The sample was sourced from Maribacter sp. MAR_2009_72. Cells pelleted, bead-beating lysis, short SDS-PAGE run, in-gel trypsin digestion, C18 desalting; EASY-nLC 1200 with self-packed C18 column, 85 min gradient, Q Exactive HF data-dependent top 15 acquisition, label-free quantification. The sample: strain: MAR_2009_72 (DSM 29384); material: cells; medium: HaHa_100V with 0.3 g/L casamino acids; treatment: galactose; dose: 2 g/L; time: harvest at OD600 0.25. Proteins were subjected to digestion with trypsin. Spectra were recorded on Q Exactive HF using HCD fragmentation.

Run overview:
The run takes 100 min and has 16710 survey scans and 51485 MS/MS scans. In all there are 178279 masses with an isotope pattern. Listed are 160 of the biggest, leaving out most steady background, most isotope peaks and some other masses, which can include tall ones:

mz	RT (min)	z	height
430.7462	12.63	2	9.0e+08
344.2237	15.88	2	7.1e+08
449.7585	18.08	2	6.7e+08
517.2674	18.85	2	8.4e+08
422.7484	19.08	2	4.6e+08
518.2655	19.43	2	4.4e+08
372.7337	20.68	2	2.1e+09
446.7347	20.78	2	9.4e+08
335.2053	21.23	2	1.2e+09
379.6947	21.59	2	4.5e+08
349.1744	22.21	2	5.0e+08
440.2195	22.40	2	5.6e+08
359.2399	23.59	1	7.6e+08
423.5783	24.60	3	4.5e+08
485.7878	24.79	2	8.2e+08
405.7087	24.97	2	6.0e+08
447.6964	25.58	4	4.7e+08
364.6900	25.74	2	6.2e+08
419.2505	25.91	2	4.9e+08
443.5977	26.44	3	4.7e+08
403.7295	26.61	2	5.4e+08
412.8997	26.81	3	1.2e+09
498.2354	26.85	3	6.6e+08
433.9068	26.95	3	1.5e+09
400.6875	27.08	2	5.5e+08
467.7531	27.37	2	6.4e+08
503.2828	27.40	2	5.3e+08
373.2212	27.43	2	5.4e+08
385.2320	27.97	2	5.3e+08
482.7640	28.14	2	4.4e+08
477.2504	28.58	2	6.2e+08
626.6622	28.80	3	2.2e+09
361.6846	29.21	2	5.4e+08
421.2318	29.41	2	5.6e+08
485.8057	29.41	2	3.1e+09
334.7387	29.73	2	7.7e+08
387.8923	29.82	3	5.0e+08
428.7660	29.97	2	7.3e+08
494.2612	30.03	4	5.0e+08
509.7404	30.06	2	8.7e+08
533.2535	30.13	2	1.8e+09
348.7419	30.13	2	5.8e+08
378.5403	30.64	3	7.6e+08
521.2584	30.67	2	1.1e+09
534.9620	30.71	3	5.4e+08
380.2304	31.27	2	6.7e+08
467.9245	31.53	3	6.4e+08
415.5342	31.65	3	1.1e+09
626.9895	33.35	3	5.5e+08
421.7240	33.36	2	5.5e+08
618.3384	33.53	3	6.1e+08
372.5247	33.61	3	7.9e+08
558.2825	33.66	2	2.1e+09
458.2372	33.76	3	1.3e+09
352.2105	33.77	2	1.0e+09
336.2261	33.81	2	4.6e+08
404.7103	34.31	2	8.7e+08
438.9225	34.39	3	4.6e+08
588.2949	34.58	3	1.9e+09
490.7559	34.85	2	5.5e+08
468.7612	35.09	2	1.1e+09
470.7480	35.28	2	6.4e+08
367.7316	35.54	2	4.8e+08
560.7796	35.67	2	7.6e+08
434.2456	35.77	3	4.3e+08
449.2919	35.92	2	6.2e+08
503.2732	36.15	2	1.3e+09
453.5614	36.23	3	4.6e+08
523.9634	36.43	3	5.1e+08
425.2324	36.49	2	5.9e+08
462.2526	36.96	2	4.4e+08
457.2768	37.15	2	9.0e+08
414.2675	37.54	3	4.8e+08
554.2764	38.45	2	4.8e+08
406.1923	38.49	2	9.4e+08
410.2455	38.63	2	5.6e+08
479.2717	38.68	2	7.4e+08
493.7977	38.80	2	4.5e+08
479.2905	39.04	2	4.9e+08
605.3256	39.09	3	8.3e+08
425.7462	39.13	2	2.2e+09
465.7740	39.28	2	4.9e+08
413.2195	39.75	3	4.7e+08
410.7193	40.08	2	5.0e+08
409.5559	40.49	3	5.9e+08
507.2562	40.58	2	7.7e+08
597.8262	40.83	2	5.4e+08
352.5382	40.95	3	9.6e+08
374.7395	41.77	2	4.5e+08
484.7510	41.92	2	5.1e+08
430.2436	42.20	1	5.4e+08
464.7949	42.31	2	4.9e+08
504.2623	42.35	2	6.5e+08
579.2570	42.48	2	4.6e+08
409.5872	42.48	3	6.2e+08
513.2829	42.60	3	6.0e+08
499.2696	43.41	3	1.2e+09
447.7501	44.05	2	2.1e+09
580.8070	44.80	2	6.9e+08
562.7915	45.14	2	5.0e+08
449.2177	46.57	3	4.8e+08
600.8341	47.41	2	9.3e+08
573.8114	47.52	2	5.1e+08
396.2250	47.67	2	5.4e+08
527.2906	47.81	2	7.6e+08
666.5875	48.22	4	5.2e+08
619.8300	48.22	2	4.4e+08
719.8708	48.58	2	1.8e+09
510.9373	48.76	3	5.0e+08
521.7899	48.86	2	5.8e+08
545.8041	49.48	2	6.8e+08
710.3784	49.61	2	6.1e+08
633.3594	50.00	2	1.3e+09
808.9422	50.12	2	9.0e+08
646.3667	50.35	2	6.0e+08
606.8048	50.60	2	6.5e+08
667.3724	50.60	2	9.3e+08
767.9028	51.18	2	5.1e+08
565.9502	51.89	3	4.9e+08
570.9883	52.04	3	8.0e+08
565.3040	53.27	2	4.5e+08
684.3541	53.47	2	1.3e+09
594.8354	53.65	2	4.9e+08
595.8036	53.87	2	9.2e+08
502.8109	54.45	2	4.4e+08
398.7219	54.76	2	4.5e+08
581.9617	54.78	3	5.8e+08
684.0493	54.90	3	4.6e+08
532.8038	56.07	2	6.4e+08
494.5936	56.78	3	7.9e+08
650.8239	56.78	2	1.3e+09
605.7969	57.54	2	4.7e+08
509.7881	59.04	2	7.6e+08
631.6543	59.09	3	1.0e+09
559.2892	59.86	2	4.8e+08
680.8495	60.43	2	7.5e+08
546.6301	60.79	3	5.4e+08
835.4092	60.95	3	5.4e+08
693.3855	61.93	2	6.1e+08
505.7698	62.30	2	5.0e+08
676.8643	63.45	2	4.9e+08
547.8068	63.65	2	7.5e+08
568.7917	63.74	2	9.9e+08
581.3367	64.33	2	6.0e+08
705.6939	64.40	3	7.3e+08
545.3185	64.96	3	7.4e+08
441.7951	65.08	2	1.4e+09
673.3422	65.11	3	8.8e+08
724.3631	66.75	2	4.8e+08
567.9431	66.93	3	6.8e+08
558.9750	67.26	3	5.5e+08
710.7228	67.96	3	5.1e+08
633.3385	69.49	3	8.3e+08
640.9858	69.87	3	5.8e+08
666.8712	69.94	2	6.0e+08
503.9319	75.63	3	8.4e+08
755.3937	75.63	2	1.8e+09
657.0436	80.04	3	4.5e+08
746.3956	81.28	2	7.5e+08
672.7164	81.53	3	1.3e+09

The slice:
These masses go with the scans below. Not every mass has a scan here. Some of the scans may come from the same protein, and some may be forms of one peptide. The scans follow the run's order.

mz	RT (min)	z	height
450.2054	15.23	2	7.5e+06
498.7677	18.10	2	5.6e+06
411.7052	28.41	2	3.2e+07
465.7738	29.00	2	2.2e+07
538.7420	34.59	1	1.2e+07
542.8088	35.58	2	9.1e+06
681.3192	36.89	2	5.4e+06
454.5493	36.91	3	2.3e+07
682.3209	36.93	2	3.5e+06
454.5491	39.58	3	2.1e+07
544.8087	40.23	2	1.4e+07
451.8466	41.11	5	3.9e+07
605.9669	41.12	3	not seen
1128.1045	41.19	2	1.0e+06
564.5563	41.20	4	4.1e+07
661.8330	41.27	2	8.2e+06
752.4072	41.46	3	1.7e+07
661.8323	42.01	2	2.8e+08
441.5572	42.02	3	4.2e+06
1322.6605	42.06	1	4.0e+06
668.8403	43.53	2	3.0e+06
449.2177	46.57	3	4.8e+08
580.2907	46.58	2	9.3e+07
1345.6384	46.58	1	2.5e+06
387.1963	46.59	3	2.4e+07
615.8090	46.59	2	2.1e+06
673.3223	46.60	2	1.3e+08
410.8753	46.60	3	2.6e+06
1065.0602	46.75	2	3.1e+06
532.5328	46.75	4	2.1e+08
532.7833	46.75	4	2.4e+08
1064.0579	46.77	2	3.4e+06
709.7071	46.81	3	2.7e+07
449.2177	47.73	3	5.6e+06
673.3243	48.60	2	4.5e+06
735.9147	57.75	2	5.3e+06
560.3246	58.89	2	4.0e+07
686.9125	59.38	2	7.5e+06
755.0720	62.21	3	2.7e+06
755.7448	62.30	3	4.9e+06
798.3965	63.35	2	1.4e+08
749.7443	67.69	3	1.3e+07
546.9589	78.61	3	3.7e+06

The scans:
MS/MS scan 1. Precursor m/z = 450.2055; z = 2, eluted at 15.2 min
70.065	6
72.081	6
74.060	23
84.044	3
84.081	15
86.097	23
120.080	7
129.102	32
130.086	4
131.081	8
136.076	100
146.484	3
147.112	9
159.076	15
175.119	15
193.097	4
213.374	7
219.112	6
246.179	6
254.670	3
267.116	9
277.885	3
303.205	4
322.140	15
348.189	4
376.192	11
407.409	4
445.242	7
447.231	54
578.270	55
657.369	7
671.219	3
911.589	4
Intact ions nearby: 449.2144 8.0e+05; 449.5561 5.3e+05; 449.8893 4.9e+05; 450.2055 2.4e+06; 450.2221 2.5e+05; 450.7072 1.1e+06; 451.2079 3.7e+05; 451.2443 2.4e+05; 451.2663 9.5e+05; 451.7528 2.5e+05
Best match: TGYMASNR - 85%
What each peak is: 74.060 a1 | 131.081 a2 | 136.076 imm. Y | 159.076 b2 | 175.119 y1 | 322.140 b3 | 376.192 y3 | 447.231 y4 | 578.270 y5

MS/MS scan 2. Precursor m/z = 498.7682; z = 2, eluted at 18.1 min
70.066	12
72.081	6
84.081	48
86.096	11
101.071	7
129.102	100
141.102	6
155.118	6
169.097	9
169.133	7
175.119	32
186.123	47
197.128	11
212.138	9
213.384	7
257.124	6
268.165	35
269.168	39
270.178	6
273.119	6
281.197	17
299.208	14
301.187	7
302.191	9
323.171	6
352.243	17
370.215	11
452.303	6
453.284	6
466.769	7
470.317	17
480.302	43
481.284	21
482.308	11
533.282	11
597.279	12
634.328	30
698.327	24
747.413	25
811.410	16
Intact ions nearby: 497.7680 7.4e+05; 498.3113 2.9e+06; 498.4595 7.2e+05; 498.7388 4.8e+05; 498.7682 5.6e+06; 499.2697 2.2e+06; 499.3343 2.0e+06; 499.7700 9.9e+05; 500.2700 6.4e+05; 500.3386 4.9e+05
Best match: GKLTGM(ox)AFR - 99%
Source protein: Glyceraldehyde-3-phosphate dehydrogenase (gap, A0ABU7IWD2, Maribacter cobaltidurans)
What each peak is: 84.081 imm. K-NH3 | 86.096 imm. L/I | 169.097 b2-NH3 | 175.119 y1 | 186.123 b2 | 281.197 b3-H2O | 299.208 b3 | 466.769 precursor-CH4SO²⁺ | 533.282 y5-CH4SO | 597.279 y5 | 634.328 y6-CH4SO | 698.327 y6 | 747.413 y7-CH4SO | 811.410 y7

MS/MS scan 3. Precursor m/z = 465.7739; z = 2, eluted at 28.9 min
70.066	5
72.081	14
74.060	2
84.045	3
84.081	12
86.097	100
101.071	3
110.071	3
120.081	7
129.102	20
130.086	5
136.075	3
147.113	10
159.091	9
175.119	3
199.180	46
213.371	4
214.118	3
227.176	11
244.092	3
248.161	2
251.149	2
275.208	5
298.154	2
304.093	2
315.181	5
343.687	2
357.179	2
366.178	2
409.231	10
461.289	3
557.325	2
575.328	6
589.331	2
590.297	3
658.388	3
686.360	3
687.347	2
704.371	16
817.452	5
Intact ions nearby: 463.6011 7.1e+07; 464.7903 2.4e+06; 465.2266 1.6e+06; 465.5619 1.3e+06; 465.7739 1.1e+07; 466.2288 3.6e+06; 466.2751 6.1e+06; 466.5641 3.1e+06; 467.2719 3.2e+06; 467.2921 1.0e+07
Best match: LLENWKK - 98%
What each peak is: 84.045 imm. E-H2O | 84.081 imm. K-NH3 | 86.097 imm. L/I | 129.102 y1-H2O | 130.086 y1-NH3 | 147.113 y1 | 159.091 imm. W | 199.180 a2 | 227.176 b2 | 244.092 int EN | 275.208 y2 | 315.181 int WK | 343.687 y5-H2O²⁺ | 357.179 int LEN | 409.231 y6²⁺ | 461.289 y3 | 575.328 y4 | 686.360 y5-H2O | 687.347 y5-NH3 | 704.371 y5 | 817.452 y6

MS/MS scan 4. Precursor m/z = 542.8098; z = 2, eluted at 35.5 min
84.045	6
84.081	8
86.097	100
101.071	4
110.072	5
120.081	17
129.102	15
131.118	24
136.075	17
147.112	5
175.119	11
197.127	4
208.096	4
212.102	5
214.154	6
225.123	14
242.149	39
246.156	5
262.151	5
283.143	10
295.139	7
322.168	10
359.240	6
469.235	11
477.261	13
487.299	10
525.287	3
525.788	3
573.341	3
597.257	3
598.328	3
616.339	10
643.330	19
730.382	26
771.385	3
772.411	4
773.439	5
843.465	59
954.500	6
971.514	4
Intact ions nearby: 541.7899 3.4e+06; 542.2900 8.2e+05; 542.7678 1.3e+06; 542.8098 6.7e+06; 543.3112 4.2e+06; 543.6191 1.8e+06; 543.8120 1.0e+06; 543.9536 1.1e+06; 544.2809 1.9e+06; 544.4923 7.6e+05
Best match: IQLNEQLAR - 99%
Source protein: Outer membrane protein TolC (SAMN05192540_3692, A0A1H4U7U7, Maribacter dokdonensis)
What each peak is: 84.045 imm. E-H2O | 86.097 imm. L/I | 101.071 imm. Q | 175.119 y1 | 214.154 a2 | 225.123 b2-NH3 | 242.149 b2 | 246.156 y2 | 359.240 y3 | 477.261 y8-H2O²⁺ | 487.299 y4 | 616.339 y5 | 730.382 y6 | 843.465 y7 | 954.500 y8-NH3

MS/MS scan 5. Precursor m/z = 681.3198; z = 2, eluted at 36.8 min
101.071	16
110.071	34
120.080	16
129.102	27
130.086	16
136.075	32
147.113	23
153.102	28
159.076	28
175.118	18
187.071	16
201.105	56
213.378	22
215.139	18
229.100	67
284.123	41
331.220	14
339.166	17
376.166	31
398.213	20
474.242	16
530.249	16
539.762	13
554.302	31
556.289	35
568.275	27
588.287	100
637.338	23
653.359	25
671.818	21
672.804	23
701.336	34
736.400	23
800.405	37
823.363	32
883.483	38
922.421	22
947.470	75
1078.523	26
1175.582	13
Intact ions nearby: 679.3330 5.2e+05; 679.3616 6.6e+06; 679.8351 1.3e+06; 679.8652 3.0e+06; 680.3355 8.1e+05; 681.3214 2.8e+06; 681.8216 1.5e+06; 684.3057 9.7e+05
Best match: DAPMFVM(ox)GVNHK - 99%
Source protein: Glyceraldehyde-3-phosphate dehydrogenase (gap, A0ABU7IWD2, Maribacter cobaltidurans)
What each peak is: 110.071 imm. H | 120.080 imm. F | 129.102 y1-H2O | 130.086 y1-NH3 | 147.113 y1 | 159.076 a2 | 187.071 b2 | 201.105 int PM-CO | 229.100 int PM | 284.123 b3 | 376.166 int PMF | 398.213 y3 | 474.242 y8²⁺ | 539.762 y9²⁺ | 554.302 y5 | 556.289 y10-CH4SO²⁺ | 588.287 y10²⁺ | 637.338 y6-CH4SO | 672.804 precursor-NH3²⁺ | 701.336 y6 | 800.405 y7 | 947.470 y8 | 1078.523 y9 | 1175.582 y10

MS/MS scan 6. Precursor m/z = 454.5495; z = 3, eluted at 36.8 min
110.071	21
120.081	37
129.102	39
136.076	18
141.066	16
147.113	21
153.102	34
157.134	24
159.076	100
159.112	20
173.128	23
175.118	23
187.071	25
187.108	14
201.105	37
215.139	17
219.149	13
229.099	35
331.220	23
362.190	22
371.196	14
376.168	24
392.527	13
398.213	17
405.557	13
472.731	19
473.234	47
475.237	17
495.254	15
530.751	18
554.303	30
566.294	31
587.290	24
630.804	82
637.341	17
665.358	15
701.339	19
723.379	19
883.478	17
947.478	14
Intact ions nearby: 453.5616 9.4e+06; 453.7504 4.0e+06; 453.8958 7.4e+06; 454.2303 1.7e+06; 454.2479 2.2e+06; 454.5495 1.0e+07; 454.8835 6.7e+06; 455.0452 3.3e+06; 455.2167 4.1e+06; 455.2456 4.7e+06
Same neutral mass as scan 5, at another charge and at about the same time. Shared peaks include scan 5's b2, y1, y3, y5, y6 and y8.
Best match: DAPMFVM(ox)GVNHK - 99%
Source protein: Glyceraldehyde-3-phosphate dehydrogenase (gap, A0ABU7IWD2, Maribacter cobaltidurans)
What each peak is: 110.071 imm. H | 120.081 imm. F | 129.102 y1-H2O | 147.113 y1 | 159.076 a2 | 187.071 b2 | 376.168 int PMF | 392.527 y10³⁺ | 398.213 y3 | 475.237 int PMFV | 554.303 y5 | 637.341 y6-CH4SO | 701.339 y6 | 883.478 y8-CH4SO | 947.478 y8

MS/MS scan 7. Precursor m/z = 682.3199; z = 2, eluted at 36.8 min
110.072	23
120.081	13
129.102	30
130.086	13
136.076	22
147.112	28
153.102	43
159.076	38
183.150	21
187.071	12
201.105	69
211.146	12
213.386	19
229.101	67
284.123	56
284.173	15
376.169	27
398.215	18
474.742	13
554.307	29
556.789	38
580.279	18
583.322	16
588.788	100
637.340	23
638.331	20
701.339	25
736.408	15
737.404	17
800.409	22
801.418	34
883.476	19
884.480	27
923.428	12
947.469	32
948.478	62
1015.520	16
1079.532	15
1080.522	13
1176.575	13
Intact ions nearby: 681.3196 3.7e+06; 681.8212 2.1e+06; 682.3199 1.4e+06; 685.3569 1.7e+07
Best match: DAPMFVM(ox)GVNHK as its M+2 isotope - 99%
Source protein: Glyceraldehyde-3-phosphate dehydrogenase (gap, A0ABU7IWD2, Maribacter cobaltidurans)
What each peak is: 110.072 imm. H | 120.081 imm. F | 129.102 y1-H2O | 130.086 y1-NH3 | 147.112 y1 | 159.076 a2 | 187.071 b2 | 284.123 b3 | 284.173 y2 | 376.169 int PMF | 398.215 y3 | 554.307 y5 | 637.340 y6-CH4SO | 701.339 y6 | 736.408 y7-CH4SO | 737.404 y7-CH4SO+i | 800.409 y7 | 801.418 y7+i | 883.476 y8-CH4SO | 884.480 y8-CH4SO+i | 947.469 y8 | 948.478 y8+i

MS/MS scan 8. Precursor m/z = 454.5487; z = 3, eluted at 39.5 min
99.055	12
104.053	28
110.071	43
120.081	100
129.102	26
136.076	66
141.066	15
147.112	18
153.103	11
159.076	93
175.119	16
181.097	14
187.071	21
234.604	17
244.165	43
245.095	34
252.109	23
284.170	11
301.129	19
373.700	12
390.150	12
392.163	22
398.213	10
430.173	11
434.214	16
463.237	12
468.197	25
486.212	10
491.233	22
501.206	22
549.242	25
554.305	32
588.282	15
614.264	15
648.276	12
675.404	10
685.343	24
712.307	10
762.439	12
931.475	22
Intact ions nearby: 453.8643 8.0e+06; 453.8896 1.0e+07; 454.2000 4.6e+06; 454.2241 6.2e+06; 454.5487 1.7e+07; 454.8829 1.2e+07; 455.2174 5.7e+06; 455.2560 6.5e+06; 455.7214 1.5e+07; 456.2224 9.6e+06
The same neutral mass as scan 5, in a different charge state, but 3 min later. A modification may sit on another residue here, which would move the fragments between the two sites. The peaks in common include that scan's b2, y1, y3, y5 and y10²⁺.
Best match: DAPM(ox)FVMGVNHK - 99%
Source protein: Glyceraldehyde-3-phosphate dehydrogenase (gap, A0ABU7IWD2, Maribacter cobaltidurans)
What each peak is: 104.053 imm. M | 110.071 imm. H | 120.081 imm. F | 129.102 y1-H2O | 147.112 y1 | 159.076 a2 | 187.071 b2 | 245.095 int PM(ox) | 252.109 int NH | 284.170 y2 | 392.163 int PM(ox)F | 398.213 y3 | 491.233 int PM(ox)FV | 554.305 y5 | 588.282 y10²⁺ | 685.343 y6 | 931.475 y8

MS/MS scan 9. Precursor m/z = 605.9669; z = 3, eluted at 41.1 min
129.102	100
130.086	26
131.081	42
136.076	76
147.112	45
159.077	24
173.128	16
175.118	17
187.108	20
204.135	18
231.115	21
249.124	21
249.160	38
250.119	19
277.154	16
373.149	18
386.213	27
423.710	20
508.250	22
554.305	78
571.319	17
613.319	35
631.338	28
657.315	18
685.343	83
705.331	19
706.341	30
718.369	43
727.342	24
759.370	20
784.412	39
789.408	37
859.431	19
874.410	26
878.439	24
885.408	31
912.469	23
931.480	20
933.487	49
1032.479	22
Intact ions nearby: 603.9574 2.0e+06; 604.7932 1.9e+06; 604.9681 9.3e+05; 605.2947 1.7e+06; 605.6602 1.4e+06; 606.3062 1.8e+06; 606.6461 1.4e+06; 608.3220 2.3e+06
Relative to scan 8, this peptide measures about 454.25 Da heavier. The peaks in common include scan 8's y1, y5, y6 and y8.
Best match: SAPSKDAPMFVMGVNHK - 90%
Source protein: Glyceraldehyde-3-phosphate dehydrogenase (gap, A0ABU7IWD2, Maribacter cobaltidurans)
What each peak is: 129.102 y1-H2O | 130.086 y1-NH3 | 131.081 a2 | 147.112 y1 | 159.077 b2 | 554.305 y5 | 657.315 b7 | 685.343 y6 | 784.412 y7 | 885.408 b9 | 931.480 y8 | 1032.479 b10

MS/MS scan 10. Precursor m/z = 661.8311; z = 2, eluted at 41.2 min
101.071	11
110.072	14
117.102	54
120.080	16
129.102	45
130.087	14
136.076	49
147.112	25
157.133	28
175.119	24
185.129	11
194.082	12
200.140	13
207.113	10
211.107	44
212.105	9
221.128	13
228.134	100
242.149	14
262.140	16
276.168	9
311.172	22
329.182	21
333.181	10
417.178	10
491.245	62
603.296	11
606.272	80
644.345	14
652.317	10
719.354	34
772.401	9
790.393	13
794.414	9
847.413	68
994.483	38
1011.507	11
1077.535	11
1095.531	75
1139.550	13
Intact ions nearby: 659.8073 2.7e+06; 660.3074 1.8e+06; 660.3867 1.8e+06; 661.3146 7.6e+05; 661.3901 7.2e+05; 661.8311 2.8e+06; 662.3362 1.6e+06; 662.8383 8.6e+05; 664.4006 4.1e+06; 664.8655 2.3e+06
Best match: VQTFGALDGTADK - 99%
What each peak is: 101.071 imm. Q | 120.080 imm. F | 129.102 y1-H2O | 130.087 y1-NH3 | 147.112 y1 | 157.133 int AL-CO | 185.129 int AL | 200.140 a2 | 211.107 b2-NH3 | 228.134 b2 | 242.149 int GAL | 262.140 y2 | 311.172 b3-H2O | 329.182 b3 | 491.245 y5 | 603.296 y12-H2O²⁺ | 606.272 y6 | 719.354 y7 | 790.393 y8 | 847.413 y9 | 994.483 y10 | 1095.531 y11

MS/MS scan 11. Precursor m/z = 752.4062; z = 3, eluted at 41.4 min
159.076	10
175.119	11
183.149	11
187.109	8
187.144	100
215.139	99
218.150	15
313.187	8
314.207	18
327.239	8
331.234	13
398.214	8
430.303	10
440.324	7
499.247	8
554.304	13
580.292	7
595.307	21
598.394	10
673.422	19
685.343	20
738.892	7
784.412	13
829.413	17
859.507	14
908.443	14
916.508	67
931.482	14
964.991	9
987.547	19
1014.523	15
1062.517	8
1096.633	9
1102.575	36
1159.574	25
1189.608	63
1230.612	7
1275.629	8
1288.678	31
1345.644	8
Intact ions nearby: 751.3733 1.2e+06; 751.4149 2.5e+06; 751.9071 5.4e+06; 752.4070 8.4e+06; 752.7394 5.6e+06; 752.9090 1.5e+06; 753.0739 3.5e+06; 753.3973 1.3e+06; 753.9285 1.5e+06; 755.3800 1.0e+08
Compared with scan 9, the neutral mass is about 439.32 Da heavier. Recurring here: that scan's y5, y6, y7 and y8. Shifted by that mass: that scan's b2 to 598.394 (b6 here), b7 to 1096.633 (b11 here).
Best match: KVVISAPSKDAPMFVMGVNHK - 99%
Source protein: Glyceraldehyde-3-phosphate dehydrogenase (gap, A0ABU7IWD2, Maribacter cobaltidurans)
What each peak is: 313.187 int PSK | 327.239 b3 | 398.214 y3 | 440.324 b4 | 554.304 y5 | 580.292 y10²⁺ | 598.394 b6 | 685.343 y6 | 784.412 y7 | 829.413 y15²⁺ | 908.443 y17²⁺ | 931.482 y8 | 964.991 y18²⁺ | 1014.523 y19²⁺ | 1062.517 y9 | 1096.633 b11 | 1159.574 y10 | 1230.612 y11 | 1345.644 y12
Likely also present: TIVSNAGGEGSVVIAK, 2+, precursor 751.41. Ions: 215.139 b2 | 218.150 y2 | 314.207 b3 | 331.234 y3 | 430.303 y4 | 673.422 y7 | 916.508 y10 | 987.547 y11

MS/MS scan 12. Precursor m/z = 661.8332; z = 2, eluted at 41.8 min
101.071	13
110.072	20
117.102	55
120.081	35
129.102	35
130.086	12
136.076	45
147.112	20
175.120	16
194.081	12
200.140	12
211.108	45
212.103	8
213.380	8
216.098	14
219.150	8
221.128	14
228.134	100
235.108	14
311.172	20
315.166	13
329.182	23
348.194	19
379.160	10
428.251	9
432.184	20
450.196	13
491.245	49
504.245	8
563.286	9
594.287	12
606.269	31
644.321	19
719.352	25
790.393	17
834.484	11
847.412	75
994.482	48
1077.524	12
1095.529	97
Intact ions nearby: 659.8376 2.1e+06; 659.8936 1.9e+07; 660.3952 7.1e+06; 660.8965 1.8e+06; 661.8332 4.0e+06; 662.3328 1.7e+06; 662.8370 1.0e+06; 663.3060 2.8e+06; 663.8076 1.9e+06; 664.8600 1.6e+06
The same precursor as scan 10. Recurring here: that scan's y1, y5, y6, y7, y8, y9, y10 and y11.
Best match: VQTFGALDGTADK - 99%
What each peak is: 101.071 imm. Q | 120.081 imm. F | 129.102 y1-H2O | 130.086 y1-NH3 | 147.112 y1 | 200.140 a2 | 211.108 b2-NH3 | 228.134 b2 | 311.172 b3-H2O | 315.166 y3-H2O | 329.182 b3 | 491.245 y5 | 606.269 y6 | 719.352 y7 | 790.393 y8 | 847.412 y9 | 994.482 y10 | 1077.524 y11-H2O | 1095.529 y11

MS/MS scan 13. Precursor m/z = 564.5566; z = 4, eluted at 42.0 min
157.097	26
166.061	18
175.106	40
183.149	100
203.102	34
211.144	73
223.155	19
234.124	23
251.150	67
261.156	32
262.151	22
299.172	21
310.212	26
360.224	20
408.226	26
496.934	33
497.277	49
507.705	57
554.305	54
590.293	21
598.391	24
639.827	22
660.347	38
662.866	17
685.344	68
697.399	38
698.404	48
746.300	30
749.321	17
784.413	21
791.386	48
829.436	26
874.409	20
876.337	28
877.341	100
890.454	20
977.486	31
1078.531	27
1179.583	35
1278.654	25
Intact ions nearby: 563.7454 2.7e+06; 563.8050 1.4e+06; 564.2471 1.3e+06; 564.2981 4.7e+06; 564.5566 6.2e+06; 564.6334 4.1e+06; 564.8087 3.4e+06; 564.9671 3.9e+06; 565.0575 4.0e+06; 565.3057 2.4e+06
The same neutral mass as scan 11, in a different charge state. The peaks in common include that scan's b6, y5, y6 and y7.
Best match: KVVISAPSKDAPMFVMGVNHK - 90%
Source protein: Glyceraldehyde-3-phosphate dehydrogenase (gap, A0ABU7IWD2, Maribacter cobaltidurans)
What each peak is: 211.144 b2-NH3 | 310.212 b3-NH3 | 554.305 y5 | 598.391 b6 | 662.866 b13²⁺ | 685.344 y6 | 784.413 y7

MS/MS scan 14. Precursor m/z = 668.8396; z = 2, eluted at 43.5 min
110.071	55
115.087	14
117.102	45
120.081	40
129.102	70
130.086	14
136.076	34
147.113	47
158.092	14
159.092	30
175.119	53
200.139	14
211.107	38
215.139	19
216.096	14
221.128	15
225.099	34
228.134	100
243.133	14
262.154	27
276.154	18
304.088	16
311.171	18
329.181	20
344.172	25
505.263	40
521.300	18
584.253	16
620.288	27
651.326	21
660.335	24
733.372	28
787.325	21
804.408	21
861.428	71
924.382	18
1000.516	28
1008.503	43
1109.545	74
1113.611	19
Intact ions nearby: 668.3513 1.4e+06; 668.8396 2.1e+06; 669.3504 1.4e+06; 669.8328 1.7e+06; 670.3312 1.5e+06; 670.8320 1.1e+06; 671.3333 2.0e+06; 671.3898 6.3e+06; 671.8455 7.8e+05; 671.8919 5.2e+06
Best match: no confident match

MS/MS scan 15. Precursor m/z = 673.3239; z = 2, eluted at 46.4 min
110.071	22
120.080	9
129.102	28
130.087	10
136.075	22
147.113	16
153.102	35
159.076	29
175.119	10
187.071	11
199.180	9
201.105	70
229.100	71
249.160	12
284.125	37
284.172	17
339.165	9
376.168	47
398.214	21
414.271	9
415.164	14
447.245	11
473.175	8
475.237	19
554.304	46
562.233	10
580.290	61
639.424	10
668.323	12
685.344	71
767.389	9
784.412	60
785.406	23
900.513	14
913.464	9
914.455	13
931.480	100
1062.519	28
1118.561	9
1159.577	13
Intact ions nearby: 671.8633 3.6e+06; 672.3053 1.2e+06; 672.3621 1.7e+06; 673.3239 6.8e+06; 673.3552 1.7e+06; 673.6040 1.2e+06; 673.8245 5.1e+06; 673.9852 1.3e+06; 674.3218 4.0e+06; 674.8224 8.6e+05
Compared with scan 8, this peptide measures about 15.99 Da lighter. Shared peaks include scan 8's b2, y1, y2, y3, y5, y6 and y8. Moved by the same mass, divided by the ion's charge: that scan's y10²⁺ to 580.290.
Best match: DAPMFVMGVNHK - 99%
Source protein: Glyceraldehyde-3-phosphate dehydrogenase (gap, A0ABU7IWD2, Maribacter cobaltidurans)
What each peak is: 110.071 imm. H | 120.080 imm. F | 129.102 y1-H2O | 130.087 y1-NH3 | 147.113 y1 | 159.076 a2 | 187.071 b2 | 201.105 int PM-CO | 229.100 int PM | 284.125 b3 | 284.172 y2 | 376.168 int PMF | 398.214 y3 | 415.164 b4 | 475.237 int PMFV | 554.304 y5 | 562.233 b5 | 580.290 y10²⁺ | 668.323 y6-NH3 | 685.344 y6 | 767.389 y7-NH3 | 784.412 y7 | 914.455 y8-NH3 | 931.480 y8 | 1062.519 y9 | 1159.577 y10

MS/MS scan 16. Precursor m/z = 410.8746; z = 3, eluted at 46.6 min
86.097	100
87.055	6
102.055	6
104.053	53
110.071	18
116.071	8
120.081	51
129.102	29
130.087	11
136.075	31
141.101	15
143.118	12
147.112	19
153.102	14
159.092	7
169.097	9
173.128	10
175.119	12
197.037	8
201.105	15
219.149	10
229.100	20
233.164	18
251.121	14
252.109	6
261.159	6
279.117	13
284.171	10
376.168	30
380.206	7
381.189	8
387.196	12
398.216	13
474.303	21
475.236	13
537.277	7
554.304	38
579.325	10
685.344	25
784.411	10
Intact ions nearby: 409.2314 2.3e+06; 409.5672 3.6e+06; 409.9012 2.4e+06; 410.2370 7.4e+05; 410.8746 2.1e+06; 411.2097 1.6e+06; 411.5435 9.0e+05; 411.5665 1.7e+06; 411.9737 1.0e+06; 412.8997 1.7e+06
Compared with scan 15, this peptide measures about 115.03 Da lighter. The two peak together, so the shorter may have broken off the longer in the ion source. The peaks in common include that scan's y1, y2, y3, y5, y6 and y7. Shifted by that mass: that scan's b3 to 169.097 (b2 here).
Best match: APMFVMGVNHK - 99%
Source protein: Glyceraldehyde-3-phosphate dehydrogenase (gap, A0ABU7IWD2, Maribacter cobaltidurans)
What each peak is: 87.055 imm. N | 104.053 imm. M | 110.071 imm. H | 120.081 imm. F | 129.102 y1-H2O | 130.087 y1-NH3 | 141.101 a2 | 147.112 y1 | 169.097 b2 | 284.171 y2 | 376.168 int PMF | 380.206 y3-H2O | 381.189 y3-NH3 | 387.196 y10³⁺ | 398.216 y3 | 475.236 int PMFV | 537.277 y5-NH3 | 554.304 y5 | 685.344 y6 | 784.411 y7

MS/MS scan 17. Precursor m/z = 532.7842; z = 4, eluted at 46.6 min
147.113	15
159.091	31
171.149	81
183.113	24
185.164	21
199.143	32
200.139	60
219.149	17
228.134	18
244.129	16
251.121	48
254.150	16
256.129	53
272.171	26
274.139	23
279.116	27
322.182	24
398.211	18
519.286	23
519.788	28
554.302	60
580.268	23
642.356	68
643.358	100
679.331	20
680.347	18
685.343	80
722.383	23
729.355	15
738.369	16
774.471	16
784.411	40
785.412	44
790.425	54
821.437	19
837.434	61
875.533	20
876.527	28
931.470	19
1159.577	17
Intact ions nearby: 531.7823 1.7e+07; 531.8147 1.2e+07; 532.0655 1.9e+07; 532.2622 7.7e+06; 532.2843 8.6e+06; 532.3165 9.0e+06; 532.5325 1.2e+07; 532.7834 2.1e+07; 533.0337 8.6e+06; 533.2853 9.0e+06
Best match: VVISAPSKDAPMFVMGVNHK as its M+1 isotope - 90%
Source protein: Glyceraldehyde-3-phosphate dehydrogenase (gap, A0ABU7IWD2, Maribacter cobaltidurans)
What each peak is: 147.113 y1 | 171.149 a2 | 199.143 b2 | 256.129 int SAP | 398.211 y3 | 554.302 y5 | 685.343 y6 | 784.411 y7 | 785.412 y7+i | 931.470 y8 | 1159.577 y10

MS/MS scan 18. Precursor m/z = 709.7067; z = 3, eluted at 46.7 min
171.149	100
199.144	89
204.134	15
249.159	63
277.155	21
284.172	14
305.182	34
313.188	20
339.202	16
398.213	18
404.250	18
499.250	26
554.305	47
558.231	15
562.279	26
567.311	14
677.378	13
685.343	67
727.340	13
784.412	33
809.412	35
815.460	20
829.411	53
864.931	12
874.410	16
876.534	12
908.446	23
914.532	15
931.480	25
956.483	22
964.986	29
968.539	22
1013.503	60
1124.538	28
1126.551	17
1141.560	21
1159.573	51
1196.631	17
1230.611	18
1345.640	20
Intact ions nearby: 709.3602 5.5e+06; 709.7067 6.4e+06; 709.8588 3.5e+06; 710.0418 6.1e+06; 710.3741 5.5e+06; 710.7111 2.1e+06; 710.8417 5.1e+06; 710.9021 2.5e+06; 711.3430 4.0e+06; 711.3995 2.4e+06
Relative to scan 11, this peptide measures about 128.10 Da lighter. Recurring here: scan 11's y7, y8, y10, y11, y12, y15²⁺, y17²⁺ and y18²⁺. Moved by the same mass: scan 11's b3 to 199.144 (b2 here), b11 to 968.539 (b10 here).
Best match: VVISAPSKDAPMFVMGVNHK - 99%
Source protein: Glyceraldehyde-3-phosphate dehydrogenase (gap, A0ABU7IWD2, Maribacter cobaltidurans)
What each peak is: 171.149 a2 | 199.144 b2 | 284.172 y2 | 313.188 int PSK | 398.213 y3 | 499.250 int PSKDA | 554.305 y5 | 685.343 y6 | 784.412 y7 | 829.411 y15²⁺ | 864.931 y16²⁺ | 908.446 y17²⁺ | 931.480 y8 | 956.483 y18-NH3²⁺ | 964.986 y18²⁺ | 968.539 b10 | 1159.573 y10 | 1196.631 b12 | 1230.611 y11 | 1345.640 y12
Likely also present: YLQGFGNAYVTGK, 2+, precursor 709.36. Ions: 204.134 y2 | 277.155 b2 | 305.182 y3 | 404.250 y4 | 567.311 y5 | 809.412 y8 | 1013.503 y10 | 1141.560 y11

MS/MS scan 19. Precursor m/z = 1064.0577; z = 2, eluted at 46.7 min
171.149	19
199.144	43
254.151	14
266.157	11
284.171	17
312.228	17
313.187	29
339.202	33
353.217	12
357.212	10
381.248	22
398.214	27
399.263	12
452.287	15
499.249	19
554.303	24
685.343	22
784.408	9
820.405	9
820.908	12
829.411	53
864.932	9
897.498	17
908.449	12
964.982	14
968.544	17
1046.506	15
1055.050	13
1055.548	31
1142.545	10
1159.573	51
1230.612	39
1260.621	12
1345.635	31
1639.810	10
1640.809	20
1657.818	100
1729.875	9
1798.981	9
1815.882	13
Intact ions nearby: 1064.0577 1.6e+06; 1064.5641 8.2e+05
The same neutral mass as scan 18, at another charge and at about the same time. Shared peaks include that scan's y7, y10, y11, y12, y15²⁺, y16²⁺, y17²⁺ and y18²⁺.
Best match: VVISAPSKDAPMFVMGVNHK - 99%
Source protein: Glyceraldehyde-3-phosphate dehydrogenase (gap, A0ABU7IWD2, Maribacter cobaltidurans)
What each peak is: 171.149 a2 | 199.144 b2 | 284.171 y2 | 312.228 b3 | 313.187 int PSK | 381.248 b4-H2O | 398.214 y3 | 399.263 b4 | 452.287 b5-H2O | 499.249 int PSKDA | 554.303 y5 | 685.343 y6 | 784.408 y7 | 820.405 y15-H2O²⁺ | 820.908 y15-H2O²⁺+i | 829.411 y15²⁺ | 864.932 y16²⁺ | 897.498 b9 | 908.449 y17²⁺ | 964.982 y18²⁺ | 968.544 b10 | 1055.050 precursor-H2O²⁺ | 1055.548 precursor-NH3²⁺ | 1142.545 y10-NH3 | 1159.573 y10 | 1230.612 y11 | 1345.635 y12 | 1639.810 y15-H2O | 1640.809 y15-H2O+i | 1657.818 y15 | 1815.882 y17

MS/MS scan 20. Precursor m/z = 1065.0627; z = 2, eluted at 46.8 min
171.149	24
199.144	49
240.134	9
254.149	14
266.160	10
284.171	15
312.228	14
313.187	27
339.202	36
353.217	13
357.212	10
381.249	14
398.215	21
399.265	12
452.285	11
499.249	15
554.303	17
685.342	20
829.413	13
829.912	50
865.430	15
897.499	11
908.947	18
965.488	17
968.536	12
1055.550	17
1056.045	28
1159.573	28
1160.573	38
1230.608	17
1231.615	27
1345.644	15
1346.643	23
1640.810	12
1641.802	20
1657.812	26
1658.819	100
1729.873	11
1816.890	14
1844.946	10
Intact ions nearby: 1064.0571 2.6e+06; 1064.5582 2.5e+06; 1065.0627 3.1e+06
Best match: VVISAPSKDAPMFVMGVNHK as its M+2 isotope - 99%
Source protein: Glyceraldehyde-3-phosphate dehydrogenase (gap, A0ABU7IWD2, Maribacter cobaltidurans)
What each peak is: 171.149 a2 | 199.144 b2 | 266.160 y2-H2O | 284.171 y2 | 312.228 b3 | 313.187 int PSK | 381.249 b4-H2O | 398.215 y3 | 399.265 b4 | 452.285 b5-H2O | 499.249 int PSKDA | 554.303 y5 | 685.342 y6 | 829.413 y15²⁺ | 829.912 y15²⁺+i | 897.499 b9 | 968.536 b10 | 1055.550 precursor-NH3²⁺ | 1056.045 precursor-NH3²⁺+i | 1159.573 y10 | 1160.573 y10+i | 1230.608 y11 | 1231.615 y11+i | 1345.644 y12 | 1346.643 y12+i | 1657.812 y15 | 1658.819 y15+i

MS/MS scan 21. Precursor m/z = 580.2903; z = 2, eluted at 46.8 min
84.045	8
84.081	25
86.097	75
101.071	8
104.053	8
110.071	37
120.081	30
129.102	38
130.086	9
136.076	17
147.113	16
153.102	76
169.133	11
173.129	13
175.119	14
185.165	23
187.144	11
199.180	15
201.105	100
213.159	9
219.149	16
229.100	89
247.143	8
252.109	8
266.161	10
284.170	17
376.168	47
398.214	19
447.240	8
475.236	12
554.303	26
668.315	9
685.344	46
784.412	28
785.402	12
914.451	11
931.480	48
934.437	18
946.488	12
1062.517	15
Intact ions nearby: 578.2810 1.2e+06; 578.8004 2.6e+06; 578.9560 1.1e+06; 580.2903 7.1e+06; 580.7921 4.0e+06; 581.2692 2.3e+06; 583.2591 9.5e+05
Compared with scan 16, the neutral mass is about 71.04 Da lighter. The two peak together, so the shorter may have broken off the longer in the ion source. Recurring here: that scan's y1, y2, y3, y5, y6 and y7.
Best match: PMFVMGVNHK - 99%
Source protein: Glyceraldehyde-3-phosphate dehydrogenase (gap, A0ABU7IWD2, Maribacter cobaltidurans)
What each peak is: 84.081 imm. K-NH3 | 104.053 imm. M | 110.071 imm. H | 120.081 imm. F | 129.102 y1-H2O | 130.086 y1-NH3 | 147.113 y1 | 201.105 a2 | 219.149 int FV-CO | 229.100 b2 | 247.143 int FV | 252.109 int NH | 266.161 y2-H2O | 284.170 y2 | 376.168 b3 | 398.214 y3 | 447.240 a4 | 475.236 b4 | 554.303 y5 | 668.315 y6-NH3 | 685.344 y6 | 784.412 y7 | 914.451 y8-NH3 | 931.480 y8 | 1062.517 y9

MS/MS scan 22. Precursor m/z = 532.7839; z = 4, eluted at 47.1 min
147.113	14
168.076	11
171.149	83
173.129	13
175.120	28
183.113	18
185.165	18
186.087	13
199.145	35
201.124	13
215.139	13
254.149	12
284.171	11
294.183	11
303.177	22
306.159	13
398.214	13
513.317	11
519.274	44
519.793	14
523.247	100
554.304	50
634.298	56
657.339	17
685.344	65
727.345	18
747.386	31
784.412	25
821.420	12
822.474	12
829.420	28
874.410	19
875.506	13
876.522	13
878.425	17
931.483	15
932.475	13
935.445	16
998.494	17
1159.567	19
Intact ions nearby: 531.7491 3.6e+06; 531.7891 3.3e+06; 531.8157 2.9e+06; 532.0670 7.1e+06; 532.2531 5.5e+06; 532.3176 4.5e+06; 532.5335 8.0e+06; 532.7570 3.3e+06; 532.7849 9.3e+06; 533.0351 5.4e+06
Best match: VVISAPSKDAPMFVMGVNHK as its M+1 isotope - 99%
Source protein: Glyceraldehyde-3-phosphate dehydrogenase (gap, A0ABU7IWD2, Maribacter cobaltidurans)
What each peak is: 147.113 y1 | 171.149 a2 | 173.129 int IS-CO | 183.113 int IS-H2O | 199.145 b2 | 201.124 int IS | 284.171 y2 | 398.214 y3 | 523.247 y9-NH3²⁺ | 554.304 y5 | 685.344 y6 | 784.412 y7 | 829.420 y15²⁺ | 931.483 y8 | 1159.567 y10

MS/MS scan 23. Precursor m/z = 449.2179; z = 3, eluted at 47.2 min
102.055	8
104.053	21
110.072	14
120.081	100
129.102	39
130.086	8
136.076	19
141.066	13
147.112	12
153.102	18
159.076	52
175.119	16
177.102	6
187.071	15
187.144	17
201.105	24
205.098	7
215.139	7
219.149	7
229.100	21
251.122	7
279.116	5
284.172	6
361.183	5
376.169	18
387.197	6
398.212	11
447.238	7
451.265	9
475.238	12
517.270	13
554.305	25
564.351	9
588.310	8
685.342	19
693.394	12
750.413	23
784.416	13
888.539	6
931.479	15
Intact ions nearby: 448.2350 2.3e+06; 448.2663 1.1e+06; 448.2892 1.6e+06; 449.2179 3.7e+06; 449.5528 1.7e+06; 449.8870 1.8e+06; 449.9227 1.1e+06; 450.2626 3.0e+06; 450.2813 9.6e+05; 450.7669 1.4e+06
Same neutral mass as scan 15, in a different charge state. Recurring here: that scan's b2, y1, y2, y3, y5, y6, y7 and y8.
Best match: DAPMFVMGVNHK - 99%
Source protein: Glyceraldehyde-3-phosphate dehydrogenase (gap, A0ABU7IWD2, Maribacter cobaltidurans)
What each peak is: 104.053 imm. M | 110.072 imm. H | 120.081 imm. F | 129.102 y1-H2O | 130.086 y1-NH3 | 147.112 y1 | 159.076 a2 | 187.071 b2 | 201.105 int PM-CO | 229.100 int PM | 251.122 int MF-CO | 279.116 int MF | 284.172 y2 | 376.169 int PMF | 387.197 y10³⁺ | 398.212 y3 | 475.238 int PMFV | 554.305 y5 | 685.342 y6 | 784.416 y7 | 931.479 y8

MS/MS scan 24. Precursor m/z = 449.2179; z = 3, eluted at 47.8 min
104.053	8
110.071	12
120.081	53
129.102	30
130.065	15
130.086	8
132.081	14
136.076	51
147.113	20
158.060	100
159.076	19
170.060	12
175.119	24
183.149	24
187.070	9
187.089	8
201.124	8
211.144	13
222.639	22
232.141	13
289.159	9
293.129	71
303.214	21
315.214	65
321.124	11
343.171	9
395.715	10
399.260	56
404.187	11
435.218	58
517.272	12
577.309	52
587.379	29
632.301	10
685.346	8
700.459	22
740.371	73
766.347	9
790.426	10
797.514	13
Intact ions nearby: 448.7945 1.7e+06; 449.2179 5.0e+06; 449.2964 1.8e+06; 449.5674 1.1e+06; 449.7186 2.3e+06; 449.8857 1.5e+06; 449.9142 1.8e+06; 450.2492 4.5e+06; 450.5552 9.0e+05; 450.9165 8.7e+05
The same precursor as scan 23. Shared peaks include that scan's b2, y1 and y6.
Best match: DAPMFVMGVNHK - 90%
Source protein: Glyceraldehyde-3-phosphate dehydrogenase (gap, A0ABU7IWD2, Maribacter cobaltidurans)
What each peak is: 104.053 imm. M | 110.071 imm. H | 120.081 imm. F | 129.102 y1-H2O | 130.086 y1-NH3 | 147.113 y1 | 159.076 a2 | 187.070 b2 | 343.171 y6²⁺ | 685.346 y6

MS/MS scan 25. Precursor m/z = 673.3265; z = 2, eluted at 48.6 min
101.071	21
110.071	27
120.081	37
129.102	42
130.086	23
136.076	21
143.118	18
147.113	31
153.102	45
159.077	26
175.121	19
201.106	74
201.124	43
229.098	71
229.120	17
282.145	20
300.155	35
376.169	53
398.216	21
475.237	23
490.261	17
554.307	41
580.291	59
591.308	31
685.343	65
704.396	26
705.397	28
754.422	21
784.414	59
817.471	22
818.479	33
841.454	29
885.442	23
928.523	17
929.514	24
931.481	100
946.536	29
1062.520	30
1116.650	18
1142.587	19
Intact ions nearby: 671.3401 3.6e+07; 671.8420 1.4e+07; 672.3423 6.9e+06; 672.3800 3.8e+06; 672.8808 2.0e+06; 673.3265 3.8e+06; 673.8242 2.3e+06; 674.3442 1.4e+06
The same precursor as scan 15, but 2 min later. Shared peaks include that scan's y1, y3, y5, y6, y7, y8, y9 and y10²⁺.
Best match: DAPMFVMGVNHK - 99%
Source protein: Glyceraldehyde-3-phosphate dehydrogenase (gap, A0ABU7IWD2, Maribacter cobaltidurans)
What each peak is: 110.071 imm. H | 120.081 imm. F | 129.102 y1-H2O | 130.086 y1-NH3 | 147.113 y1 | 159.077 a2 | 376.169 int PMF | 398.216 y3 | 475.237 int PMFV | 554.307 y5 | 580.291 y10²⁺ | 685.343 y6 | 784.414 y7 | 931.481 y8 | 1062.520 y9

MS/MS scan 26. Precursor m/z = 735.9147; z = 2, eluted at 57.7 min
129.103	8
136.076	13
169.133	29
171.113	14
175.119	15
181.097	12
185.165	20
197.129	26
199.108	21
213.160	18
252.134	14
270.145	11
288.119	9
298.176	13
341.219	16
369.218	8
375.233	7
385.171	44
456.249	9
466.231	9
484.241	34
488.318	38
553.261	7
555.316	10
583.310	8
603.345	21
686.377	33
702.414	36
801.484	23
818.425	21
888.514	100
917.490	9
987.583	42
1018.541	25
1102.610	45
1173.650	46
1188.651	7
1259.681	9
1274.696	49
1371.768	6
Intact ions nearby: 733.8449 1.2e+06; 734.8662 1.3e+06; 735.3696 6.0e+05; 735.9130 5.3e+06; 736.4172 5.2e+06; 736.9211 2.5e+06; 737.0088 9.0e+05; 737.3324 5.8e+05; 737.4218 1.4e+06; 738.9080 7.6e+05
Best match: VPTADVSVVDLTVR - 99%
Source protein: Glyceraldehyde-3-phosphate dehydrogenase (gap, A0ABU7IWD2, Maribacter cobaltidurans)
What each peak is: 169.133 a2 | 171.113 int PT-CO | 175.119 y1 | 181.097 int PT-H2O | 197.129 b2 | 199.108 int PT | 252.134 int PTA-H2O | 270.145 int PTA | 288.119 int TAD | 298.176 b3 | 375.233 y3 | 385.171 int PTAD | 466.231 b5-H2O | 484.241 b5 | 488.318 y4 | 555.316 a6 | 583.310 b6 | 603.345 y5 | 686.377 y13²⁺ | 702.414 y6 | 801.484 y7 | 888.514 y8 | 987.583 y9 | 1102.610 y10 | 1173.650 y11 | 1274.696 y12

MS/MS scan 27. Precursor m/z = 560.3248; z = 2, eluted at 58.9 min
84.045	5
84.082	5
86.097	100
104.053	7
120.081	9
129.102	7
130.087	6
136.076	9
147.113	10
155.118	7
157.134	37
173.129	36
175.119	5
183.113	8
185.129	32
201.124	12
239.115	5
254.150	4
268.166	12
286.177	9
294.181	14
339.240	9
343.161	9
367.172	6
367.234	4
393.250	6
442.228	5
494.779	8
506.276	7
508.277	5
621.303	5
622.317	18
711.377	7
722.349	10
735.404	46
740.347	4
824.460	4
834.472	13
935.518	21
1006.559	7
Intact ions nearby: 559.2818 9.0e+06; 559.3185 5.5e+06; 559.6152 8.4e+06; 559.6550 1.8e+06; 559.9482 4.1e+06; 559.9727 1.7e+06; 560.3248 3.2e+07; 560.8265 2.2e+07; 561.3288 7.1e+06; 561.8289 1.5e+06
Best match: LATVLNDVFK - 99%
What each peak is: 84.082 imm. K-NH3 | 86.097 imm. L/I | 120.081 imm. F | 129.102 y1-H2O | 130.087 y1-NH3 | 147.113 y1 | 157.134 a2 | 173.129 int TV-CO | 183.113 int TV-H2O | 185.129 b2 | 201.124 int TV | 268.166 b3-H2O | 286.177 b3 | 294.181 y2 | 343.161 int LND | 367.234 b4-H2O | 393.250 y3 | 442.228 int VLND | 494.779 y9-H2O²⁺ | 508.277 y4 | 622.317 y5 | 735.404 y6 | 834.472 y7 | 935.518 y8 | 1006.559 y9

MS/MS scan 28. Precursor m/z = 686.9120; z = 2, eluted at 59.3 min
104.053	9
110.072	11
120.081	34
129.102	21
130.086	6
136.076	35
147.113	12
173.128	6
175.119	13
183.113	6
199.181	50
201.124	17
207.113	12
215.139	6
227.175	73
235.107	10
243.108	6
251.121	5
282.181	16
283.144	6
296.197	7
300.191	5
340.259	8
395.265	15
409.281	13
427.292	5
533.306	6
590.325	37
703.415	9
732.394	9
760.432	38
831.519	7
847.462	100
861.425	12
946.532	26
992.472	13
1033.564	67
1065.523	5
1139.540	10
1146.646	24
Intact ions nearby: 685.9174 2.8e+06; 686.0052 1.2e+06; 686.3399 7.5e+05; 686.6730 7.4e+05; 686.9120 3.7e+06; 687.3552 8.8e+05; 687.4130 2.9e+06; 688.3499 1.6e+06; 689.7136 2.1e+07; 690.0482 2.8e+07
Best match: LLISVSGIGSSIAR - 95%; or LLLSVSGIGSSIAR - 5%
Leucine and isoleucine cannot be told apart here.
Source protein: Holliday junction branch migration complex subunit RuvA (ruvA, A0A1H4MVB4, Maribacter dokdonensis)
What each peak is, taking the likeliest candidate: 173.128 int IS-CO | 175.119 y1 | 183.113 int IS-H2O | 199.181 a2 | 201.124 int IS | 227.175 b2 | 282.181 int ISV-H2O | 300.191 int ISV | 340.259 b3 | 409.281 b4-H2O | 427.292 b4 | 533.306 y5 | 590.325 y6 | 703.415 y7 | 760.432 y8 | 847.462 y9 | 946.532 y10 | 1033.564 y11 | 1146.646 y12

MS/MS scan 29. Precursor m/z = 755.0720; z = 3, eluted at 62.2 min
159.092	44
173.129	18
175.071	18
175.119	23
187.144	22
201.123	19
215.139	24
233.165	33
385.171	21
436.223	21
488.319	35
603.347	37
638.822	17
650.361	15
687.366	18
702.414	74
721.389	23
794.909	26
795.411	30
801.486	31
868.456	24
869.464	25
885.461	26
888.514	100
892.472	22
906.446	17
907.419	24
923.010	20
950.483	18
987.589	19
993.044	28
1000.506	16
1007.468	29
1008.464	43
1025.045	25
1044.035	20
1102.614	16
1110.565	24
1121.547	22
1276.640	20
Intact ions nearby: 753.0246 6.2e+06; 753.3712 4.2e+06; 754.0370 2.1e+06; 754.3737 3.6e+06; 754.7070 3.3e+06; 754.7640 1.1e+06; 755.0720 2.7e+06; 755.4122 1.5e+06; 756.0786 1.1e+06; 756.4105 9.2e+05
Compared with scan 26, the neutral mass is about 792.38 Da heavier. The peaks in common include that scan's y1, y4, y5, y6, y7, y8, y9 and y10. Moved by the same mass: that scan's b5 to 1276.640 (b12 here).
Best match: LTGM(ox)AFRVPTADVSVVDLTVR - 99%
Source protein: Glyceraldehyde-3-phosphate dehydrogenase (gap, A0ABU7IWD2, Maribacter cobaltidurans)
What each peak is: 173.129 int TV-CO | 175.119 y1 | 187.144 a2 | 201.123 int TV | 215.139 b2 | 385.171 int PTAD | 488.319 y4 | 603.347 y5 | 638.822 b12²⁺ | 702.414 y6 | 801.486 y7 | 888.514 y8 | 892.472 b8 | 923.010 y17²⁺ | 987.589 y9 | 993.044 y19-CH4SO²⁺ | 1025.045 y19²⁺ | 1102.614 y10 | 1276.640 b12

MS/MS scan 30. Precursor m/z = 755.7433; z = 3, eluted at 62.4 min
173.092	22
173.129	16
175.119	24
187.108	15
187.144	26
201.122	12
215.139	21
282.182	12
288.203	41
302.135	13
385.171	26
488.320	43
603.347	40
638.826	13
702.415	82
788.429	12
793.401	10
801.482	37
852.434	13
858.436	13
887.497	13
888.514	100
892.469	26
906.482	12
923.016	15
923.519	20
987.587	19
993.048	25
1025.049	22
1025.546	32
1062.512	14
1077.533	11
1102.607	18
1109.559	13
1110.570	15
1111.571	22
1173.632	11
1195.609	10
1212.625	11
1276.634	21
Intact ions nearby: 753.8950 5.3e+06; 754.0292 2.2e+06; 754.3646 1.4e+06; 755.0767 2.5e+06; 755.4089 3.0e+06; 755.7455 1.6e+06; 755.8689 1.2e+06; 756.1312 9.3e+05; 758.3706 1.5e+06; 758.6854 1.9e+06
Best match: LTGM(ox)AFRVPTADVSVVDLTVR as its M+2 isotope - 99%
Source protein: Glyceraldehyde-3-phosphate dehydrogenase (gap, A0ABU7IWD2, Maribacter cobaltidurans)
What each peak is: 173.092 int TA | 173.129 int TV-CO | 175.119 y1 | 187.108 int VS | 187.144 a2 | 201.122 int TV | 215.139 b2 | 302.135 int DVS | 385.171 int PTAD | 488.320 y4 | 603.347 y5 | 638.826 b12²⁺ | 702.415 y6 | 793.401 b7 | 801.482 y7 | 887.497 y16²⁺ | 888.514 y8 | 892.469 b8 | 923.016 y17²⁺ | 923.519 y17²⁺+i | 987.587 y9 | 993.048 y19-CH4SO²⁺ | 1025.049 y19²⁺ | 1025.546 y19²⁺+i | 1102.607 y10 | 1276.634 b12

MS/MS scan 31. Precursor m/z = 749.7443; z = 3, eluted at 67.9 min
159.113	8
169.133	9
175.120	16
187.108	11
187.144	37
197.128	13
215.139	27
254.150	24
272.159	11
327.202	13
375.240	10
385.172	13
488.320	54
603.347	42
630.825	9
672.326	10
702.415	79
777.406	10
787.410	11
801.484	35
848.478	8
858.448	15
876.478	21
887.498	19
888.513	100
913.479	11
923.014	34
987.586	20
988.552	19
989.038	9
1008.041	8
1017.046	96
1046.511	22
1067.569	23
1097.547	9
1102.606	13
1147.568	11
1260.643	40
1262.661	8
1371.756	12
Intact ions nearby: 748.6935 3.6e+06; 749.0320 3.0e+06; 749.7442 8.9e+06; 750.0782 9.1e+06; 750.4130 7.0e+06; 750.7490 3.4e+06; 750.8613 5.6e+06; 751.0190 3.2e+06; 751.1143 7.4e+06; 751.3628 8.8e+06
Against scan 29, this peptide measures about 15.98 Da lighter. Shared peaks include that scan's y4, y5, y6, y7, y8, y9, y10 and y17²⁺. Moved by the same mass, divided by the ion's charge: that scan's b8 to 876.478, b12 to 1260.643, b12²⁺ to 630.825, y19²⁺ to 1017.046.
Best match: LTGMAFRVPTADVSVVDLTVR - 99%
Source protein: Glyceraldehyde-3-phosphate dehydrogenase (gap, A0ABU7IWD2, Maribacter cobaltidurans)
What each peak is: 159.113 int VS-CO | 175.120 y1 | 187.108 int VS | 187.144 a2 | 197.128 b2-H2O | 215.139 b2 | 254.150 b3-H2O | 272.159 b3 | 375.240 y3 | 385.172 int PTAD | 488.320 y4 | 603.347 y5 | 630.825 b12²⁺ | 702.415 y6 | 777.406 b7 | 801.484 y7 | 848.478 a8 | 876.478 b8 | 887.498 y16²⁺ | 888.513 y8 | 923.014 y17²⁺ | 987.586 y9 | 1008.041 y19-H2O²⁺ | 1017.046 y19²⁺ | 1067.569 y20²⁺ | 1102.606 y10 | 1260.643 b12 | 1371.756 y13

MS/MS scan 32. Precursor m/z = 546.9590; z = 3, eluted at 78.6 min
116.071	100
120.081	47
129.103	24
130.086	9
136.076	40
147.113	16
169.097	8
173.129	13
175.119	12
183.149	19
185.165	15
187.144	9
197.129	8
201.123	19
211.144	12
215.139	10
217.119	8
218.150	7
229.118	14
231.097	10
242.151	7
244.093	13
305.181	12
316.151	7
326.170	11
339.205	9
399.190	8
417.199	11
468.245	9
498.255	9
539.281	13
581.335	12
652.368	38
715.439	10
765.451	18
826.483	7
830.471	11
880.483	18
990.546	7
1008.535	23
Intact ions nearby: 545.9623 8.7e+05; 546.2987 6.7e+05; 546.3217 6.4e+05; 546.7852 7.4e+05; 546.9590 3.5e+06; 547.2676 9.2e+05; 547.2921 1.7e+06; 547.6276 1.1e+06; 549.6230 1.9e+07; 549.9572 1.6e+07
Best match: IPIQEAIDQVSDLTP - 99%
What each peak is: 116.071 y1 | 183.149 a2 | 211.144 b2 | 217.119 y2 | 316.151 int SDL | 339.205 int PIQ | 417.199 int SDLT | 468.245 int PIQE | 539.281 int PIQEA | 581.335 b5 | 652.368 b6 | 765.451 b7 | 880.483 b8 | 1008.535 b9

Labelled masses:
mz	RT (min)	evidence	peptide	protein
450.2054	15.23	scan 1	TGYMASNR	-
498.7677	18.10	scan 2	GKLTGM(ox)AFR	gap
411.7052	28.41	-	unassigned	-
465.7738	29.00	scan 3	LLENWKK	-
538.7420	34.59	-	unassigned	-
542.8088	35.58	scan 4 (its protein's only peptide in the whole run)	IQLNEQLAR	Outer membrane protein TolC (A0A1H4U7U7) (rests on one peptide)
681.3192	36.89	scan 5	DAPMFVM(ox)GVNHK	gap
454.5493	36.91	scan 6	DAPMFVM(ox)GVNHK	gap
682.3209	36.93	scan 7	DAPMFVM(ox)GVNHK as its M+2 isotope	gap
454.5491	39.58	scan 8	DAPM(ox)FVMGVNHK	gap
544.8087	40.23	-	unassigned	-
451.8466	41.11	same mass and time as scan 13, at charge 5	KVVISAPSKDAPMFVMGVNHK	gap
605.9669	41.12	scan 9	SAPSKDAPMFVMGVNHK	gap
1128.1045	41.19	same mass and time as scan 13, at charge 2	KVVISAPSKDAPMFVMGVNHK	gap
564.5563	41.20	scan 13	KVVISAPSKDAPMFVMGVNHK	gap
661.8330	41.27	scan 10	VQTFGALDGTADK	-
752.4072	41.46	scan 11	KVVISAPSKDAPMFVMGVNHK	gap
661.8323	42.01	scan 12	VQTFGALDGTADK	-
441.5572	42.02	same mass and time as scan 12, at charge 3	VQTFGALDGTADK	-
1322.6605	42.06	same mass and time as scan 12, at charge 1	VQTFGALDGTADK	-
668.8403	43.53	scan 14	unassigned	-
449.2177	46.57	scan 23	DAPMFVMGVNHK	gap
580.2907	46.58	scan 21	PMFVMGVNHK	gap
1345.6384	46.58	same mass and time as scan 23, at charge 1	DAPMFVMGVNHK	gap
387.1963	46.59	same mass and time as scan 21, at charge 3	PMFVMGVNHK	gap
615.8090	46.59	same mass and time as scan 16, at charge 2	APMFVMGVNHK	gap
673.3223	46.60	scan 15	DAPMFVMGVNHK	gap
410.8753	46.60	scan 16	APMFVMGVNHK	gap
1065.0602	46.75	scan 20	VVISAPSKDAPMFVMGVNHK as its M+2 isotope	gap
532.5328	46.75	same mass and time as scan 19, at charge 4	VVISAPSKDAPMFVMGVNHK	gap
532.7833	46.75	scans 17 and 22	VVISAPSKDAPMFVMGVNHK as its M+1 isotope	gap
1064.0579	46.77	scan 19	VVISAPSKDAPMFVMGVNHK	gap
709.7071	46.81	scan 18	VVISAPSKDAPMFVMGVNHK	gap
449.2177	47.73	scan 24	DAPMFVMGVNHK	gap
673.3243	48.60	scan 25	DAPMFVMGVNHK	gap
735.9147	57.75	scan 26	VPTADVSVVDLTVR	gap
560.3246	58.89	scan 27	LATVLNDVFK	-
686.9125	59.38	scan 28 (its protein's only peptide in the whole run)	LLISVSGIGSSIAR	ruvA (rests on one peptide)
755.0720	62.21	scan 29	LTGM(ox)AFRVPTADVSVVDLTVR	gap
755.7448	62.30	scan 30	LTGM(ox)AFRVPTADVSVVDLTVR as its M+2 isotope	gap
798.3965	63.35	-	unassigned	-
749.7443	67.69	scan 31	LTGMAFRVPTADVSVVDLTVR	gap
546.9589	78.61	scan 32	IPIQEAIDQVSDLTP	-

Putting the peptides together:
- Scans 2, 5, 6, 7, 8, 9, 11, 13, 15, 16, 17, 18, 19, 20, 21, 22, 23, 24, 25, 26, 29, 30 and 31: 9 peptides of Glyceraldehyde-3-phosphate dehydrogenase (gap, A0ABU7IWD2, Maribacter cobaltidurans). These scans cover residues 117-137 and 225-247 of its 333 residues.